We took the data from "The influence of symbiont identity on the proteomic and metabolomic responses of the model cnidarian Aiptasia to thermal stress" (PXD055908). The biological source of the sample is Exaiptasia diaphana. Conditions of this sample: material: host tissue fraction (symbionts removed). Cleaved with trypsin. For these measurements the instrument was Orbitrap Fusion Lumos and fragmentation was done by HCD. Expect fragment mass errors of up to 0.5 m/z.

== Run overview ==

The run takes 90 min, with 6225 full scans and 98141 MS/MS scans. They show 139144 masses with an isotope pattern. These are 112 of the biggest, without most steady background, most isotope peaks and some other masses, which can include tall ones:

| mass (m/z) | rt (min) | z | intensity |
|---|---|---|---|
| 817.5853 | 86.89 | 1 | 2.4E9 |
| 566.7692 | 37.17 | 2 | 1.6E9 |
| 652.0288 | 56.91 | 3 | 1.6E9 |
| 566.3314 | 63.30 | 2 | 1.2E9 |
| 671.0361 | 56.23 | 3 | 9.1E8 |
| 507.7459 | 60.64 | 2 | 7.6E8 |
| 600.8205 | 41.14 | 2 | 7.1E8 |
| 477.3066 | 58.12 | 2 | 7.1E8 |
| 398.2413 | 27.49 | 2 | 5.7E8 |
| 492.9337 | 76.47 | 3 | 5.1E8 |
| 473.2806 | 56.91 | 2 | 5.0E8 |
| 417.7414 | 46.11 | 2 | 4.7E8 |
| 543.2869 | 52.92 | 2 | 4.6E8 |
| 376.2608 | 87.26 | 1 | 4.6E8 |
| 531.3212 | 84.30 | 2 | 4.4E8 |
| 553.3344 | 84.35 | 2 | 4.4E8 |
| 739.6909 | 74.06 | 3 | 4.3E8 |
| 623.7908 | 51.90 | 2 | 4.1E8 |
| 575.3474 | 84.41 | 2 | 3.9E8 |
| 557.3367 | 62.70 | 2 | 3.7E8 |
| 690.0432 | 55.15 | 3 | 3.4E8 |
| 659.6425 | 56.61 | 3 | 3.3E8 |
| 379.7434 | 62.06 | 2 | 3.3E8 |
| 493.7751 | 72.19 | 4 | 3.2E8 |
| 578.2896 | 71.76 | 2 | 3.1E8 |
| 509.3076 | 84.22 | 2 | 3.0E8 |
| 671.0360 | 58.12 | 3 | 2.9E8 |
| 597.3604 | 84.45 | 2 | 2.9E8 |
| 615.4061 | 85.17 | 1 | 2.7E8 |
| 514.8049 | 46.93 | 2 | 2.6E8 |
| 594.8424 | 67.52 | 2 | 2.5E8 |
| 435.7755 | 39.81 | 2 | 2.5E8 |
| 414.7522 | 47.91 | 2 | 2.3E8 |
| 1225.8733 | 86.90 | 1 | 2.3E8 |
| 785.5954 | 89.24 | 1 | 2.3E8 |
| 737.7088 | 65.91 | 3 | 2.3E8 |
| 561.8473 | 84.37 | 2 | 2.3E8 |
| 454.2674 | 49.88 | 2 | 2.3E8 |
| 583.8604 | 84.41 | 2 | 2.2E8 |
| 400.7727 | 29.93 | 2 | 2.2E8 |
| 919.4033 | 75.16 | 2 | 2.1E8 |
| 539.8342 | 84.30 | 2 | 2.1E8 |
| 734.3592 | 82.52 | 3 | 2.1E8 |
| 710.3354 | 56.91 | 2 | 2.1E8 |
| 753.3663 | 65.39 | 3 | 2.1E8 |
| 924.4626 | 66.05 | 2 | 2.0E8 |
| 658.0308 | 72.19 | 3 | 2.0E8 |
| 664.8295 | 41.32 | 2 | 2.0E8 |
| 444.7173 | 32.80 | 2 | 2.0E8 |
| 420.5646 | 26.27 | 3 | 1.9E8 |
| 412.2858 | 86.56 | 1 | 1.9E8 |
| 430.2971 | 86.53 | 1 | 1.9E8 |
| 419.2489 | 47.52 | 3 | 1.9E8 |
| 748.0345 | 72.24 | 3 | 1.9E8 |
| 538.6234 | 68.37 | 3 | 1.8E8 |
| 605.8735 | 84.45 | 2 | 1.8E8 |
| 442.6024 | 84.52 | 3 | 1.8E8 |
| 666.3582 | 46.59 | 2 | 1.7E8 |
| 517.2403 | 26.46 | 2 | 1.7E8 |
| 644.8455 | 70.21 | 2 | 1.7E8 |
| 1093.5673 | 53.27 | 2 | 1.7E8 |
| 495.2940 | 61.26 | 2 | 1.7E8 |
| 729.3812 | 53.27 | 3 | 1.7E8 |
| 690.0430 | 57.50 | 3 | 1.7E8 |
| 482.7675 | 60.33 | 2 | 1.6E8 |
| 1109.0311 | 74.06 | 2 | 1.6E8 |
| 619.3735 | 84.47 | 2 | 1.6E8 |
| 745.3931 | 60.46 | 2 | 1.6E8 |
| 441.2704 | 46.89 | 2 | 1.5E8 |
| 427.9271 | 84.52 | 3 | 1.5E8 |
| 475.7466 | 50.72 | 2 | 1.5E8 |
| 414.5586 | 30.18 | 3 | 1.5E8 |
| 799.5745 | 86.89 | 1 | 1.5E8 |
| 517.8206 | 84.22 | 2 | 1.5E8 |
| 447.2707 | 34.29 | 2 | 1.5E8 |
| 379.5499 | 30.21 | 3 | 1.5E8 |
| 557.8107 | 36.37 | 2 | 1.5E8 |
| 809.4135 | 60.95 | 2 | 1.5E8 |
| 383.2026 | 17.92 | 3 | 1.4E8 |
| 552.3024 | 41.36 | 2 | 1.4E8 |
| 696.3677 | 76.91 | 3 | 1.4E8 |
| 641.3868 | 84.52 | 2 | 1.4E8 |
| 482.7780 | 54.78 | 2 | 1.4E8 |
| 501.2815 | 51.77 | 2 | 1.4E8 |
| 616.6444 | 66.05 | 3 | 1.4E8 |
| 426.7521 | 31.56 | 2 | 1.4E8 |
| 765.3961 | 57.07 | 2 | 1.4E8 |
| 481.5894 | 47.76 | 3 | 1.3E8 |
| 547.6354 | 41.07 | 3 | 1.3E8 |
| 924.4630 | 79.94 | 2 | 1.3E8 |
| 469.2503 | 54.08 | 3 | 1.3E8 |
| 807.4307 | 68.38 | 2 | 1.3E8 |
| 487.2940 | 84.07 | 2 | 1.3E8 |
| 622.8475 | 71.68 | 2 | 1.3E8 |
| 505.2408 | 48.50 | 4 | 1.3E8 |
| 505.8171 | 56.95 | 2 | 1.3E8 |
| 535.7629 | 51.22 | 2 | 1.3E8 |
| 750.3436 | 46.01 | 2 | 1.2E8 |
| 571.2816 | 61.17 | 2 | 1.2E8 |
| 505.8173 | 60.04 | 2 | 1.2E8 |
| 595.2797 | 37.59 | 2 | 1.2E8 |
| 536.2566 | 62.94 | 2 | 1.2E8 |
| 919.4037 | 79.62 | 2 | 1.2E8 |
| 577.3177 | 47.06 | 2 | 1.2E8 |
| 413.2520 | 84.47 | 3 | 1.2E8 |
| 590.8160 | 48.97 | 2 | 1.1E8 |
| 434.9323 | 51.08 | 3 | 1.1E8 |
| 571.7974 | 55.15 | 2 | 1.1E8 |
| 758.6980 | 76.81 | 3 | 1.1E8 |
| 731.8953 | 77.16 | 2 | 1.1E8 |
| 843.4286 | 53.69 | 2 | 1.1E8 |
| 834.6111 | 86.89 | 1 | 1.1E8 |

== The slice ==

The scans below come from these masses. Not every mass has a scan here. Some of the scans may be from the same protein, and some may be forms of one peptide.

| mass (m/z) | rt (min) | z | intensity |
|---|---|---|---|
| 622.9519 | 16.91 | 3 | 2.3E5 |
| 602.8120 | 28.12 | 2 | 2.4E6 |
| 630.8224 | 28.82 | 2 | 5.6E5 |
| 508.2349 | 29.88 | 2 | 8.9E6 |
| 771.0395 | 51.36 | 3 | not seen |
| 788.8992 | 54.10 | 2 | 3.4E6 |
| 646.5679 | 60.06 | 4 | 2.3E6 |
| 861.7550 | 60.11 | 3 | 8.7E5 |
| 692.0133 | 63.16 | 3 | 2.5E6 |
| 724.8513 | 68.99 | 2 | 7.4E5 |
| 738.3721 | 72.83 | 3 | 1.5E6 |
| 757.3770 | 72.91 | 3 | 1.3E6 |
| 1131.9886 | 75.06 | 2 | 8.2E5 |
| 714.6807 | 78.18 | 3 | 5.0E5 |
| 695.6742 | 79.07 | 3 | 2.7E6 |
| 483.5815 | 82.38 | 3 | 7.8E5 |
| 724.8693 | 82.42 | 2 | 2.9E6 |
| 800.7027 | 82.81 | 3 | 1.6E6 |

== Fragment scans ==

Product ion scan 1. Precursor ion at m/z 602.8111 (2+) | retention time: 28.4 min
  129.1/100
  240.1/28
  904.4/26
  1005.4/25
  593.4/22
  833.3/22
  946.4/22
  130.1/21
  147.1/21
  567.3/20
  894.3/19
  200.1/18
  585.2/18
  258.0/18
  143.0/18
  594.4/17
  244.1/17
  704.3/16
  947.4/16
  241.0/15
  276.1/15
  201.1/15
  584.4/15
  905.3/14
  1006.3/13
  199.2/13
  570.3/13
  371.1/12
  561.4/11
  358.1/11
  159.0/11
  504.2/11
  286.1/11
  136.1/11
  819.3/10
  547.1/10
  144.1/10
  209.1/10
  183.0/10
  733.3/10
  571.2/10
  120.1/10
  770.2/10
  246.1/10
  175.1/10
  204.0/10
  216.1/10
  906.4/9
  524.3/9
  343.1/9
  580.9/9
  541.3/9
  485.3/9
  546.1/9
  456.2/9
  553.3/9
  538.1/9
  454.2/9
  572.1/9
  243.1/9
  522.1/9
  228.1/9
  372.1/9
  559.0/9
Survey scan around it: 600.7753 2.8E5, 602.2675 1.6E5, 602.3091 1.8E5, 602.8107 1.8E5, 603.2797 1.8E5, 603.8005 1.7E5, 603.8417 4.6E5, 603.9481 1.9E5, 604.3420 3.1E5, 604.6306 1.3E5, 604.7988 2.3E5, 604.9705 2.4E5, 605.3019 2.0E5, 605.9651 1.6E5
Annotated peaks: 147.1 (y1+); 276.1 (y2+); 504.2 (y4+); 704.3 (y6+); 833.3 (y7+); 946.4 (y8+); 258.0 (b2+); 371.1 (b3+); 129.1 (y1-H2O+); 240.1 (b2-H2O+); 343.1 (a3+); 593.4 (prec-H2O++); 947.4 (y8+ M+1)
Candidates: {"EKIEAELDEK at M+1": "99%"}
Protein: 14-3-3 domain-containing protein (A0A913XFX7)

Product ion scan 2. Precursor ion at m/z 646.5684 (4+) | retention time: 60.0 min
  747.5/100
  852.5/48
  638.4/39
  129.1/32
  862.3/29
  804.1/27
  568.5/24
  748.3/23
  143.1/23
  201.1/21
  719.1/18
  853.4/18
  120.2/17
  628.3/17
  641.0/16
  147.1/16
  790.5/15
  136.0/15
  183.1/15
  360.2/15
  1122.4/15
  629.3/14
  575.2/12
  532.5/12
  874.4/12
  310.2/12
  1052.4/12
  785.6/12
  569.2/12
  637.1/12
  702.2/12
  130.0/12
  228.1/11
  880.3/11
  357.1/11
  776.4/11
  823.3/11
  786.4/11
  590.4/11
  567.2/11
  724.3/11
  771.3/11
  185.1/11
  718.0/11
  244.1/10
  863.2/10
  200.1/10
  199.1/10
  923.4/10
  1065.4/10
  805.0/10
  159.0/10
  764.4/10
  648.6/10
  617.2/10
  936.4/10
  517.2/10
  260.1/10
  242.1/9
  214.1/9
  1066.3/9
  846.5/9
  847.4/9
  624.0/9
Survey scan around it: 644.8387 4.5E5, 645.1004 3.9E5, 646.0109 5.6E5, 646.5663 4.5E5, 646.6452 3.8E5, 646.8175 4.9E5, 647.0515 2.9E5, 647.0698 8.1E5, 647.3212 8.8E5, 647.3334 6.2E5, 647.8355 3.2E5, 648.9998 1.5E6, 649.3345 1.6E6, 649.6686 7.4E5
Annotated peaks: 147.1 (y1+); 310.2 (y2+); 567.2 (y5+); 532.5 (y9++); 719.1 (y12++); 747.5 (y13++); 804.1 (y14++); 852.5 (y15++); 880.3 (b7+); 638.4 (b11++); 1052.4 (b18++); 129.1 (y1-H2O+); 862.3 (b7-H2O+); 201.1 (a2+); 702.2 (b6-H2O+ or b18+++); 136.0 (Y immonium); 863.2 (b7-H2O+ M+1)
Candidates: {"EVTKM(ox)DC(cam)PLGEEDRNLLSVAYK": "99%"}
Protein: 14-3-3 domain-containing protein (A0A913XFX7)

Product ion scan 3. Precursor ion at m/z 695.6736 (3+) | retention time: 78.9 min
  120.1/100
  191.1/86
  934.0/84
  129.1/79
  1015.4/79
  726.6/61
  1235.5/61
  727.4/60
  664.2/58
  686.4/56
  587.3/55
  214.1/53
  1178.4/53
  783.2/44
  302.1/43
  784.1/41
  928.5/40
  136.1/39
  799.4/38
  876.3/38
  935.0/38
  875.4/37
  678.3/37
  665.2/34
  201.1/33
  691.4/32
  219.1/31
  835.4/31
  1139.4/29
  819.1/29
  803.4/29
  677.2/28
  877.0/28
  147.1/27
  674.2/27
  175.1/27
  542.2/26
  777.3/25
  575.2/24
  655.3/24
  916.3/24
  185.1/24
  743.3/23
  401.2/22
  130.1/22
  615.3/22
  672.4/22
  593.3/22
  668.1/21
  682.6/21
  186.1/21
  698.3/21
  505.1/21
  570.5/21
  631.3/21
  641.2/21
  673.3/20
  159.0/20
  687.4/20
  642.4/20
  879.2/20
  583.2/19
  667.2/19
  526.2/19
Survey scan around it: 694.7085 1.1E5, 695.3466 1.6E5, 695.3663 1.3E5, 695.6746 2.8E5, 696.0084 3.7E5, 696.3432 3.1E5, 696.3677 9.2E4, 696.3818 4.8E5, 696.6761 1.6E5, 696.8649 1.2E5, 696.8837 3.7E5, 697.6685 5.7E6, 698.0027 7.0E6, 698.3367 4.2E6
Annotated peaks: 147.1 (y1+); 526.2 (y4+); 655.3 (y5+); 1139.4 (y9+); 570.5 (y9++); 691.4 (y11++); 726.6 (y12++); 819.1 (y14++); 876.3 (y15++); 934.0 (y16++); 672.4 (y17+++); 219.1 (b2+); 129.1 (y1-H2O+); 682.6 (y11-H2O++); 201.1 (b2-H2O+); 615.3 (b6-H2O+); 191.1 (a2+); 783.2 (y6+ or y13++); 120.1 (F immonium); 136.1 (Y immonium)
Candidates: {"AFDDAIAELDQLKEESYK": "99%"}
Protein: 14-3-3 domain-containing protein (A0A913XFX7)

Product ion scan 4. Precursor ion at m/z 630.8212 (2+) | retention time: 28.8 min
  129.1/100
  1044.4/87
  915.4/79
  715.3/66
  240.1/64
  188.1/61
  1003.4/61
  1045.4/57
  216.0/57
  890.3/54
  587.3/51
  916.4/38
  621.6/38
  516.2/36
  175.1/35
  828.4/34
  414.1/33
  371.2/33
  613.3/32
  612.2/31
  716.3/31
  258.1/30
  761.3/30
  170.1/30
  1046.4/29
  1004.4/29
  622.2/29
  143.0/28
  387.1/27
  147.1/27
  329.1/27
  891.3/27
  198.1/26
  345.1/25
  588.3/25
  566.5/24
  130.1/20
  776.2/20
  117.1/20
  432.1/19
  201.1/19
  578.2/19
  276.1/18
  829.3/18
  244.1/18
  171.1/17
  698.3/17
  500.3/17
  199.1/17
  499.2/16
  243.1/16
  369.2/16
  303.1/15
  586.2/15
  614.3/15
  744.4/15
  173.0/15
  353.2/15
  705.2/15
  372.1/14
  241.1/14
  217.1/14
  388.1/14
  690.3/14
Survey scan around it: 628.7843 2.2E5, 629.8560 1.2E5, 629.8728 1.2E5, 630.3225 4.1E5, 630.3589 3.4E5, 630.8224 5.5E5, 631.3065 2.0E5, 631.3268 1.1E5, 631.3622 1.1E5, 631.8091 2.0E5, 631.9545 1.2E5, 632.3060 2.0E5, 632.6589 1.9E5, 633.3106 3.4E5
Annotated peaks: 147.1 (y1+); 276.1 (y2+); 761.3 (y7+); 890.3 (y8+); 566.5 (y10++); 243.1 (b2+); 371.2 (b3+); 500.3 (b4+); 129.1 (y1-H2O+); 258.1 (y2-H2O+); 744.4 (y7-NH3+); 353.2 (b3-H2O+); 621.6 (prec-H2O++); 891.3 (y8+ M+1)
Candidates: {"EIKEEADAVEK": "65%", "EKIEAE(cam)LDEK": "10%", "EKIEAELD(cam)EK": "10%", "something unlisted": "15%"}

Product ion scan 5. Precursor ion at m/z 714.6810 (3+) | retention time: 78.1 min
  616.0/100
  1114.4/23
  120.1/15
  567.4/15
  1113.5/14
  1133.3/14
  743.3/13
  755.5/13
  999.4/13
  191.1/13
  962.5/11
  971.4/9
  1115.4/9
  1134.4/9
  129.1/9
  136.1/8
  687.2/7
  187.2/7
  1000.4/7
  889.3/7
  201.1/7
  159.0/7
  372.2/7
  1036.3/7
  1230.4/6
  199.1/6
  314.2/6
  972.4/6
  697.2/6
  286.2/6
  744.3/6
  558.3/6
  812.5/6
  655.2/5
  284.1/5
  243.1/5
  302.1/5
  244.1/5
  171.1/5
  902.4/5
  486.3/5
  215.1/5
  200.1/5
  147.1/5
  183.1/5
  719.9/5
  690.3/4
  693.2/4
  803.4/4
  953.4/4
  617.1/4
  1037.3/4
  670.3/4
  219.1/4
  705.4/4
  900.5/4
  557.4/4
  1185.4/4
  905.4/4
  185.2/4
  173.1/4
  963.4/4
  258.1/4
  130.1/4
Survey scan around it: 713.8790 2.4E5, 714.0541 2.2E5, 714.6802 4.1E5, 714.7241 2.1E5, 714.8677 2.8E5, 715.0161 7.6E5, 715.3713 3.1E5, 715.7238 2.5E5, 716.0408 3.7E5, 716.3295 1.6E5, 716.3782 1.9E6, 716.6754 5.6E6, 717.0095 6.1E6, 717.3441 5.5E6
Annotated peaks: 147.1 (y1+); 719.9 (y11++); 755.5 (y12++); 962.5 (y16++); 219.1 (b2+); 129.1 (y1-H2O+); 201.1 (b2-H2O+); 191.1 (a2+); 120.1 (F immonium); 136.1 (Y immonium)
Candidates: {"AFDDAIAELDQLKE(cam)ESYK": "25%", "AFDDAIAELDQLKEE(cam)SYK": "25%", "AFDDAIAELDQLK(cam)EESYK": "10%", "AFDDAIAE(cam)LDQLKEESYK": "5%", "something unlisted": "35%"}
Same sequence; the site is what is uncertain.
Protein: 14-3-3 domain-containing protein (A0A913XFX7), if the peptide is right

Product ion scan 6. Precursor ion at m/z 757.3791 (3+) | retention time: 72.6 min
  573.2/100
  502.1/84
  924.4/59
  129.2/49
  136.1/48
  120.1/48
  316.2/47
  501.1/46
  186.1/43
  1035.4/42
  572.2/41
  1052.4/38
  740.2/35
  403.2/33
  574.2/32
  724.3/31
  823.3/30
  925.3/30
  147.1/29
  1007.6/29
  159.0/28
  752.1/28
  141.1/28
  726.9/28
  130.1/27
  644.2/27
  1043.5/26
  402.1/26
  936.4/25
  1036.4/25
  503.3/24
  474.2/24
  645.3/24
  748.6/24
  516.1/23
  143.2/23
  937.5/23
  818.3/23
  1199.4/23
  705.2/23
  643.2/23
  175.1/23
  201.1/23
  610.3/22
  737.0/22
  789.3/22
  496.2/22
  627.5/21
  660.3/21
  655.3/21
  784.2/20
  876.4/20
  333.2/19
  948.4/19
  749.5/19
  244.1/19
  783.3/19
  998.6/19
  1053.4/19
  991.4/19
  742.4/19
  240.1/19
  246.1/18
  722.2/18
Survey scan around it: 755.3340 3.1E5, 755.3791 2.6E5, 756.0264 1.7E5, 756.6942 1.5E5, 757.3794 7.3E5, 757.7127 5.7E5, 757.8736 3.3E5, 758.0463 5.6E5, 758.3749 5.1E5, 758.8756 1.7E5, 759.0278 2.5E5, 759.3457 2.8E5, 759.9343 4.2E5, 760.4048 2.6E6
Against scan 3, this peptide measures about 185.12 Da heavier. Shared peaks include that scan's y1+, y5+, y12++ and y15++.
Annotated peaks: 147.1 (y1+); 655.3 (y5+); 726.9 (y12++); 876.4 (y15++); 1043.5 (y18++); 186.1 (b1+); 705.2 (b6+); 818.3 (b7+); 998.6 (y17-H2O++); 240.1 (b2-NH3+); 129.2 (b2++ or y1-H2O+); 783.3 (y6+ or y13++); 1007.6 (y17++ or y8-NH3+); 120.1 (F immonium); 136.1 (Y immonium)
Candidates: {"(cam)-KAFDDAIAELDQLKEESYK": "60%", "KAFD(cam)DAIAELDQLKEESYK": "15%", "K(cam)AFDDAIAELDQLKEESYK": "10%", "something unlisted": "15%"}
Same sequence; the site is what is uncertain.
Protein: 14-3-3 domain-containing protein (A0A913XFX7)

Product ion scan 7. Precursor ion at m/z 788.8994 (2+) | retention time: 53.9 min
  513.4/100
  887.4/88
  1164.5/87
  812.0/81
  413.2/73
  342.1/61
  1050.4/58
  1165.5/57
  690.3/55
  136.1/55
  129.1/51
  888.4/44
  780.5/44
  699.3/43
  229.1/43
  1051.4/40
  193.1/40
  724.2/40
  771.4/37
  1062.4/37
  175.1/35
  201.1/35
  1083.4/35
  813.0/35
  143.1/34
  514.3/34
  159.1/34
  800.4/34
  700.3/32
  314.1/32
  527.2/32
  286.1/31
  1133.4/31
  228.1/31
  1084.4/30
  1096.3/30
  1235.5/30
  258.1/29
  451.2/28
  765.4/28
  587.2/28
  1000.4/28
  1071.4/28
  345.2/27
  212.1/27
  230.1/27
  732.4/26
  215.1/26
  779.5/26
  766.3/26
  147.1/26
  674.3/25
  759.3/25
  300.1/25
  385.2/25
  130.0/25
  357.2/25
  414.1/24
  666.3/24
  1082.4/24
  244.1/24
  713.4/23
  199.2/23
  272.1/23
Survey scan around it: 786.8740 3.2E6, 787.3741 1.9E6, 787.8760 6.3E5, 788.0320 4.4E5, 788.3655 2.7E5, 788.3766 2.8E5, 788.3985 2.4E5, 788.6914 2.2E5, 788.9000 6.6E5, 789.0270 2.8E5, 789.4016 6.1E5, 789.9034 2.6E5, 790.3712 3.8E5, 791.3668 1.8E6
Annotated peaks: 147.1 (y1+); 513.4 (y4+); 699.3 (y5+); 800.4 (y6+); 887.4 (y7+); 1050.4 (y8+); 1164.5 (y9+); 1235.5 (y10+); 732.4 (y12++); 228.1 (b2+); 342.1 (b3+); 413.2 (b4+); 527.2 (b5+); 690.3 (b6+); 129.1 (y1-H2O+); 666.3 (y11-H2O++); 759.3 (b7-H2O+); 314.1 (a3+); 385.2 (a4+); 136.1 (Y immonium); 159.1 (W immonium); 414.1 (b4+ M+1); 514.3 (y4+ M+1); 888.4 (y7+ M+1); 1051.4 (y8+ M+1); 1165.5 (y9+ M+1)
Candidates: {"(ac)-ANNANYSTWPIRK": "99%"}
Protein: START domain-containing protein (A0A913YAM3)

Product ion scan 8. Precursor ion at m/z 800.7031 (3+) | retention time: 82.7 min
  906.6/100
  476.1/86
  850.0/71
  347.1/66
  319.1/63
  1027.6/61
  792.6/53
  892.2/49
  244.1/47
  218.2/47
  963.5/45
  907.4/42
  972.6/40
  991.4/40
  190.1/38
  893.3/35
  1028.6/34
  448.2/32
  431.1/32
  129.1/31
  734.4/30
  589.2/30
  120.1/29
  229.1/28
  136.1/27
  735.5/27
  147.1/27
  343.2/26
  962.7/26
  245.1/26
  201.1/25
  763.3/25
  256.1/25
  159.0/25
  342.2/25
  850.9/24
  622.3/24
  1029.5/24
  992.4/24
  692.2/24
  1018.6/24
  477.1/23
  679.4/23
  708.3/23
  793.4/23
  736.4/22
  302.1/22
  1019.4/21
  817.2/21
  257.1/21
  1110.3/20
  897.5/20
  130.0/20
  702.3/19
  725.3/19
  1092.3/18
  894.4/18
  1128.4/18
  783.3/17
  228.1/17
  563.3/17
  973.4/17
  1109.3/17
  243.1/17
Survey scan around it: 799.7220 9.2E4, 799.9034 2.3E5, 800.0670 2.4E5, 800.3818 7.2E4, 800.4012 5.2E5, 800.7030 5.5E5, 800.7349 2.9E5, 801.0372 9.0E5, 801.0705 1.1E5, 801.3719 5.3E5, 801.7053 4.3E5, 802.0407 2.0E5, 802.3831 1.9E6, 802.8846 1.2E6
Annotated peaks: 147.1 (y1+); 218.2 (y2+); 448.2 (y4+); 563.3 (y5+); 692.2 (y6+); 763.3 (y7+); 892.2 (y8+); 991.4 (y9+); 1128.4 (y10+); 679.4 (y12++); 792.6 (y14++); 850.0 (y15++); 906.6 (y16++); 476.1 (b3+); 589.2 (b4+); 702.3 (b5+); 817.2 (b6+); 129.1 (y1-H2O+); 201.1 (y2-NH3+); 897.5 (y16-H2O++); 190.1 (a1+); 319.1 (a2+); 347.1 (y3+ or b2+); 1018.6 (b17-H2O++ or y18-H2O++); 1027.6 (y18++ or b17++); 1092.3 (y19++ or b18++); 477.1 (b3+ M+1); 893.3 (y8+ M+1); 992.4 (y9+ M+1)
Candidates: {"(cam)-C(cam)EEILDLLDNHVEAEDTEAK": "40%", "C(cam)E(cam)EILDLLDNHVEAEDTEAK": "30%", "C(cam)EE(cam)ILDLLDNHVEAEDTEAK": "5%", "something unlisted": "25%"}
Same sequence; the site is what is uncertain.
Protein: 14-3-3 domain-containing protein (A0A913XFX7), if the peptide is right

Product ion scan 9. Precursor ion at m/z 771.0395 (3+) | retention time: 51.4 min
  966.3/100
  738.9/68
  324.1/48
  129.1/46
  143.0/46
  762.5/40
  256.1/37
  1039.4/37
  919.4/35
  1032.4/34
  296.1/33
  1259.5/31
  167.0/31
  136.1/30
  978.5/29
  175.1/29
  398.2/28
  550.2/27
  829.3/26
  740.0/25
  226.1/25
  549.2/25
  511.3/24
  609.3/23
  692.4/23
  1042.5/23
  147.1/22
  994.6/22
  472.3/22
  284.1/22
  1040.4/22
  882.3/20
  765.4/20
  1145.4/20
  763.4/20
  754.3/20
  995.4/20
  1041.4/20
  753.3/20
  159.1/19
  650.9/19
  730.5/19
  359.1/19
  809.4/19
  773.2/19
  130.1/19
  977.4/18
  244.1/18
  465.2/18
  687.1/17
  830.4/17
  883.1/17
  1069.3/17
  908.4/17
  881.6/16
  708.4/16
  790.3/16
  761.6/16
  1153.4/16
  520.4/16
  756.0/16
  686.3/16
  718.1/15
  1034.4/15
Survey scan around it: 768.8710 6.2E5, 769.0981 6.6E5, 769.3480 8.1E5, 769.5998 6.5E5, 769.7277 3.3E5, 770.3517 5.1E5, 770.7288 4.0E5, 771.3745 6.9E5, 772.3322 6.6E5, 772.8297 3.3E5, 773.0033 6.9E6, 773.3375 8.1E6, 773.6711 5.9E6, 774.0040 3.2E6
Annotated peaks: 147.1 (y1+); 692.4 (y6+); 829.3 (y7+); 1039.4 (y9+); 520.4 (y9++); 1153.4 (y10+); 882.3 (y15++); 994.6 (y17++); 324.1 (b2+); 549.2 (b4+); 809.4 (b6+); 908.4 (b7+); 129.1 (y1-H2O+); 977.4 (b8-H2O+); 167.0 (a1+); 296.1 (a2+); 136.1 (Y immonium); 830.4 (y7+ M+1); 1040.4 (y9+ M+1)
Candidates: {"H(cam)EPQPYVSYNPIHSSEIEK": "45%", "HE(cam)PQPYVSYNPIHSSEIEK": "25%", "something unlisted": "30%"}
Same sequence; the site is what is uncertain.
Protein: START domain-containing protein (A0A913YAM3), if the peptide is right

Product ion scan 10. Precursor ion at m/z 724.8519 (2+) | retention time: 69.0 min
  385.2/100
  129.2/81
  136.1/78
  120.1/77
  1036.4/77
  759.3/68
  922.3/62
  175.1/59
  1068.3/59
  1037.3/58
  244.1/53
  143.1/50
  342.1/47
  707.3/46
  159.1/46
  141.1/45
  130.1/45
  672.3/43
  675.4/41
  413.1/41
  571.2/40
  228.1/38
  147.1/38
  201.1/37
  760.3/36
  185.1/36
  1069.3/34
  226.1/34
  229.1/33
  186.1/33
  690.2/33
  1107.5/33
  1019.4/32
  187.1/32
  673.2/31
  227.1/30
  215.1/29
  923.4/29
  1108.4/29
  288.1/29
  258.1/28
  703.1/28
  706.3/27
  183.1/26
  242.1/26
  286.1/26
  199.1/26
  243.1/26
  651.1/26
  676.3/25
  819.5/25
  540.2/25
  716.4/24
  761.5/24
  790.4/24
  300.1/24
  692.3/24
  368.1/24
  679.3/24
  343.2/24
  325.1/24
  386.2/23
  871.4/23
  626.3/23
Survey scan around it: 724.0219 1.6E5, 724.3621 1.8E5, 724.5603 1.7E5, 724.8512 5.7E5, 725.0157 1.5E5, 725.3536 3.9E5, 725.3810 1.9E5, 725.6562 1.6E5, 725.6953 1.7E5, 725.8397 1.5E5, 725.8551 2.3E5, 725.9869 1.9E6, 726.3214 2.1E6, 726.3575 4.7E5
Relative to scan 7, this peptide measures about 128.10 Da lighter. The peaks in common include that scan's b2+, b3+, b4+ and b6+. Moved by the same mass: that scan's y4+ to 385.2 (y3+ here), y5+ to 571.2 (y4+ here), y6+ to 672.3 (y5+ here), y7+ to 759.3 (y6+ here), y8+ to 922.3 (y7+ here).
Annotated peaks: 175.1 (y1+); 288.1 (y2+); 385.2 (y3+); 571.2 (y4+); 672.3 (y5+); 759.3 (y6+); 922.3 (y7+); 1036.4 (y8+); 1107.5 (y9+); 228.1 (b2+); 342.1 (b3+); 413.1 (b4+); 690.2 (b6+); 368.1 (y3-NH3+); 325.1 (b3-NH3+); 136.1 (Y immonium); 159.1 (W immonium); 386.2 (y3+ M+1); 760.3 (y6+ M+1); 923.4 (y7+ M+1); 1037.3 (y8+ M+1); 1108.4 (y9+ M+1)
Candidates: {"(ac)-ANNANYSTWPIR": "99%"}
Protein: START domain-containing protein (A0A913YAM3)

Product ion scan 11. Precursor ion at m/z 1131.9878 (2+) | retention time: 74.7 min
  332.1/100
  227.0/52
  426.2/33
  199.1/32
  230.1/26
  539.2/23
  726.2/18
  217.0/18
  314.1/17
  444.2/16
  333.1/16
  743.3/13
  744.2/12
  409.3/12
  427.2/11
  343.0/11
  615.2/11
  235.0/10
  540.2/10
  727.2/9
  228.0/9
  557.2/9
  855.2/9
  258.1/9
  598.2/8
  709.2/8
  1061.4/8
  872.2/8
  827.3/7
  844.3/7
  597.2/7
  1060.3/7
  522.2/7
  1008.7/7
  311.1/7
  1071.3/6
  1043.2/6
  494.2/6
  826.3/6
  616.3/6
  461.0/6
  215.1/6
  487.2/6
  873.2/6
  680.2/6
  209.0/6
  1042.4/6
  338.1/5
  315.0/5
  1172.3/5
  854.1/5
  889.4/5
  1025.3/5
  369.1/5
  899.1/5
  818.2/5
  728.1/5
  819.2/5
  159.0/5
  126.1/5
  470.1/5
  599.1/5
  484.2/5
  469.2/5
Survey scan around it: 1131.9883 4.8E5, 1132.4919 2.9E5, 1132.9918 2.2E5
Annotated peaks: 235.0 (y2+); 332.1 (y3+); 461.0 (y4+); 818.2 (y7+); 230.1 (b2+); 343.0 (b3+); 444.2 (b4+); 557.2 (b5+); 743.3 (b6+); 844.3 (b7+); 1060.3 (b9+); 217.0 (y2-H2O+); 314.1 (y3-H2O+); 426.2 (b4-H2O+); 539.2 (b5-H2O+); 726.2 (b6-NH3+); 826.3 (b7-H2O+); 827.3 (b7-NH3+); 1042.4 (b9-H2O+); 159.0 (W immonium); 727.2 (b6-NH3+ M+1)
Candidates: {"DNLTLWTSEQEQDNQEPES": "99%"}
Protein: 14-3-3 domain-containing protein (A0A913XFX7)

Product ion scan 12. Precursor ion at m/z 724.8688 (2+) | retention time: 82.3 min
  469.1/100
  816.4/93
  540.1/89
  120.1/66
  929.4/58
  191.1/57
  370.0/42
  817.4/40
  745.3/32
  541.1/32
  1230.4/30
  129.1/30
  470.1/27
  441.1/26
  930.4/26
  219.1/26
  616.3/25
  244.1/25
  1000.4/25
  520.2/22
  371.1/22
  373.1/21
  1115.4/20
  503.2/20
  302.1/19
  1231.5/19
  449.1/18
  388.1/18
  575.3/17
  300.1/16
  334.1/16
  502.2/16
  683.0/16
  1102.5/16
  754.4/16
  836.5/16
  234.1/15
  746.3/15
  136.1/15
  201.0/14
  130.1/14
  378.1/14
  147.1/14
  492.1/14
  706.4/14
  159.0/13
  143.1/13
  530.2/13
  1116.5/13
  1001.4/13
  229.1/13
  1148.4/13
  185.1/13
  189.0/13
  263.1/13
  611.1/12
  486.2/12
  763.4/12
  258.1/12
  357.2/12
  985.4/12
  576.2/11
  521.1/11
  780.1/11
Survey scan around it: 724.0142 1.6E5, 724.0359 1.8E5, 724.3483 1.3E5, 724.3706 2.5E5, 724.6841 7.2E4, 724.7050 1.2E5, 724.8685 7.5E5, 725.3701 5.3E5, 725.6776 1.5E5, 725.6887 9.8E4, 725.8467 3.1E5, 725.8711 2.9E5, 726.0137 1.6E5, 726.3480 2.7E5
Against scan 3, the neutral mass is about 636.28 Da lighter. The peaks in common include scan 3's b2+ and y1+. Moved by the same mass, divided by the ion's charge: that scan's y9+ to 503.2 (y4+ here), y11++ to 373.1 (y6++ here).
Annotated peaks: 147.1 (y1+); 388.1 (y3+); 503.2 (y4+); 616.3 (y5+); 745.3 (y6+); 373.1 (y6++); 816.4 (y7+); 929.4 (y8+); 1000.4 (y9+); 1115.4 (y10+); 1230.4 (y11+); 219.1 (b2+); 334.1 (b3+); 449.1 (b4+); 520.2 (b5+); 129.1 (y1-H2O+); 486.2 (y4-NH3+); 201.0 (b2-H2O+); 502.2 (b5-H2O+); 191.1 (a2+); 492.1 (a5+); 120.1 (F immonium); 746.3 (y6+ M+1); 817.4 (y7+ M+1); 930.4 (y8+ M+1); 1001.4 (y9+ M+1); 1116.5 (y10+ M+1); 1231.5 (y11+ M+1)
Candidates: {"AFDDAIAELDQLK": "99%"}
Protein: 14-3-3 domain-containing protein (A0A913XFX7)

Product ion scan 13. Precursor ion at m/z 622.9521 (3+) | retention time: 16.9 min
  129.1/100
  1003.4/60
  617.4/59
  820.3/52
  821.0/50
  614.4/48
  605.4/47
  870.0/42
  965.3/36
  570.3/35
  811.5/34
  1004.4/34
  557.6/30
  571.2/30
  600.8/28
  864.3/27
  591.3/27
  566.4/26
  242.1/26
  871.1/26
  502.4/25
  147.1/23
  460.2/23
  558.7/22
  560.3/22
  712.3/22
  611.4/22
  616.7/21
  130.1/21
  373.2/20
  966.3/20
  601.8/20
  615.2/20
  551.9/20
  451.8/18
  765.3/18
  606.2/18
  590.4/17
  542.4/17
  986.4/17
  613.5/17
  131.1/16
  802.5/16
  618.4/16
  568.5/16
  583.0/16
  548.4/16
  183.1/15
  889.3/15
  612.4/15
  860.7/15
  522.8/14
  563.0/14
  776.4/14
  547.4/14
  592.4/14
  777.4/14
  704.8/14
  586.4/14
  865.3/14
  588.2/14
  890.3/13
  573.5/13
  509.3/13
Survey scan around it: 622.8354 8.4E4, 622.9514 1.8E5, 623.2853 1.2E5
Annotated peaks: 147.1 (y1+); 373.2 (y3+); 460.2 (y4+); 864.3 (y8+); 965.3 (y9+); 551.9 (y10++); 712.3 (y13++); 820.3 (y15++); 870.0 (y16++); 765.3 (b7+); 451.8 (b8++); 1003.4 (b9+); 502.4 (b9++); 129.1 (y1-H2O+); 811.5 (y15-H2O++); 860.7 (b16++ or y16-H2O++); 865.3 (y8+ M+1); 966.3 (y9+ M+1); 1004.4 (b9+ M+1)
Candidates: {"KVSEASYHTSDSDSPEK": "99%"}
Protein: START domain-containing protein (A0A913YAM3)

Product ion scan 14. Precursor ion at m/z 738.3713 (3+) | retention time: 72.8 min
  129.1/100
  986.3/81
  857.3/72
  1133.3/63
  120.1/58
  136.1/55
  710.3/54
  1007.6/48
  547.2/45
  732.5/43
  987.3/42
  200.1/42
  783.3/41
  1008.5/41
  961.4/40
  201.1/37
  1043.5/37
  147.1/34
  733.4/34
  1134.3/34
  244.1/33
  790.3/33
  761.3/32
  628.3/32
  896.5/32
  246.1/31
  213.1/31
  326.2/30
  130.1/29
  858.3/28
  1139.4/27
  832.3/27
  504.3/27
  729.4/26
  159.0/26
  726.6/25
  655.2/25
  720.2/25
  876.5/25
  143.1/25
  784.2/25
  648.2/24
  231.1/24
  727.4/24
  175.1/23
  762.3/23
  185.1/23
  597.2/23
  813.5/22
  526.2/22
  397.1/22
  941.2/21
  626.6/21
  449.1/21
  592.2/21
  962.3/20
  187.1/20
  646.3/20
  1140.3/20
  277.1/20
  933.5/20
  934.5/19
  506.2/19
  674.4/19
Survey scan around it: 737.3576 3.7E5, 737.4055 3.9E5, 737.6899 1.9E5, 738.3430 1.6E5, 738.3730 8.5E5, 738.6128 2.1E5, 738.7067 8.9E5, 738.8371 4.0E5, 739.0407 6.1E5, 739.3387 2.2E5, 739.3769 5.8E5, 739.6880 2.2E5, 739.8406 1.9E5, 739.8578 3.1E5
Compared with scan 3, the neutral mass is about 128.09 Da heavier. Recurring here: scan 3's y1+, y4+, y5+, y9+ and y15++.
Annotated peaks: 147.1 (y1+); 397.1 (y3+); 526.2 (y4+); 655.2 (y5+); 783.3 (y6+); 896.5 (y7+); 1139.4 (y9+); 876.5 (y15++); 1007.6 (y17++); 1043.5 (y18++); 200.1 (b2+); 648.2 (b6+); 761.3 (b7+); 832.3 (b8+); 961.4 (b9+); 732.5 (prec-H2O+++); 120.1 (F immonium); 136.1 (Y immonium); 784.2 (y6+ M+1); 962.3 (b9+ M+1); 1140.3 (y9+ M+1)
Candidates: {"KAFDDAIAELDQLKEESYK": "99%"}
Protein: 14-3-3 domain-containing protein (A0A913XFX7)

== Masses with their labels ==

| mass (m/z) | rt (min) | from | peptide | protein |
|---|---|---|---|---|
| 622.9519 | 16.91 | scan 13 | KVSEASYHTSDSDSPEK | START domain-containing protein (A0A913YAM3) |
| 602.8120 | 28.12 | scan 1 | EKIEAELDEK at M+1 | 14-3-3 domain-containing protein (A0A913XFX7) |
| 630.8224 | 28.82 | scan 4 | EIKEEADAVEK (uncertain) | - |
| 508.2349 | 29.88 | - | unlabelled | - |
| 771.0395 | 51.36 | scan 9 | H(cam)EPQPYVSYNPIHSSEIEK (only a guess) | START domain-containing protein (A0A913YAM3), if the peptide is right |
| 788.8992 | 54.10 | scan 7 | (ac)-ANNANYSTWPIRK | START domain-containing protein (A0A913YAM3) |
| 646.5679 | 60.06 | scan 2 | EVTKM(ox)DC(cam)PLGEEDRNLLSVAYK | 14-3-3 domain-containing protein (A0A913XFX7) |
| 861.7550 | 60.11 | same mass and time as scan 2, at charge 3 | EVTKM(ox)DC(cam)PLGEEDRNLLSVAYK | 14-3-3 domain-containing protein (A0A913XFX7) |
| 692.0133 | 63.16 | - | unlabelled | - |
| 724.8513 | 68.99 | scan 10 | (ac)-ANNANYSTWPIR | START domain-containing protein (A0A913YAM3) |
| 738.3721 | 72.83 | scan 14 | KAFDDAIAELDQLKEESYK | 14-3-3 domain-containing protein (A0A913XFX7) |
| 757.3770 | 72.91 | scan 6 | (cam)-KAFDDAIAELDQLKEESYK (site uncertain) | 14-3-3 domain-containing protein (A0A913XFX7) |
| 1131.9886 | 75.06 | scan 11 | DNLTLWTSEQEQDNQEPES | 14-3-3 domain-containing protein (A0A913XFX7) |
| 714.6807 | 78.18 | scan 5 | AFDDAIAELDQLKE(cam)ESYK (only a guess) | 14-3-3 domain-containing protein (A0A913XFX7), if the peptide is right |
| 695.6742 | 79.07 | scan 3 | AFDDAIAELDQLKEESYK | 14-3-3 domain-containing protein (A0A913XFX7) |
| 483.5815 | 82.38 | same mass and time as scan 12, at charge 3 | AFDDAIAELDQLK | 14-3-3 domain-containing protein (A0A913XFX7) |
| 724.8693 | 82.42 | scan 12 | AFDDAIAELDQLK | 14-3-3 domain-containing protein (A0A913XFX7) |
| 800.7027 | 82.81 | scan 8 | (cam)-C(cam)EEILDLLDNHVEAEDTEAK (only a guess) | 14-3-3 domain-containing protein (A0A913XFX7), if the peptide is right |

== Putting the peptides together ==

- Scans 1, 2, 3, 6, 11, 12 and 14: 6 peptides of 14-3-3 domain-containing protein (A0A913XFX7). These scans cover residues 33-54, 89-98, 197-215 and 226-244 of its 244 residues. Scans 5 and 8 may belong here too.
- Scans 7, 10 and 13: 3 peptides of START domain-containing protein (A0A913YAM3). These scans cover residues 2-14 and 253-269 of its 284 residues. Scan 9 may belong here too.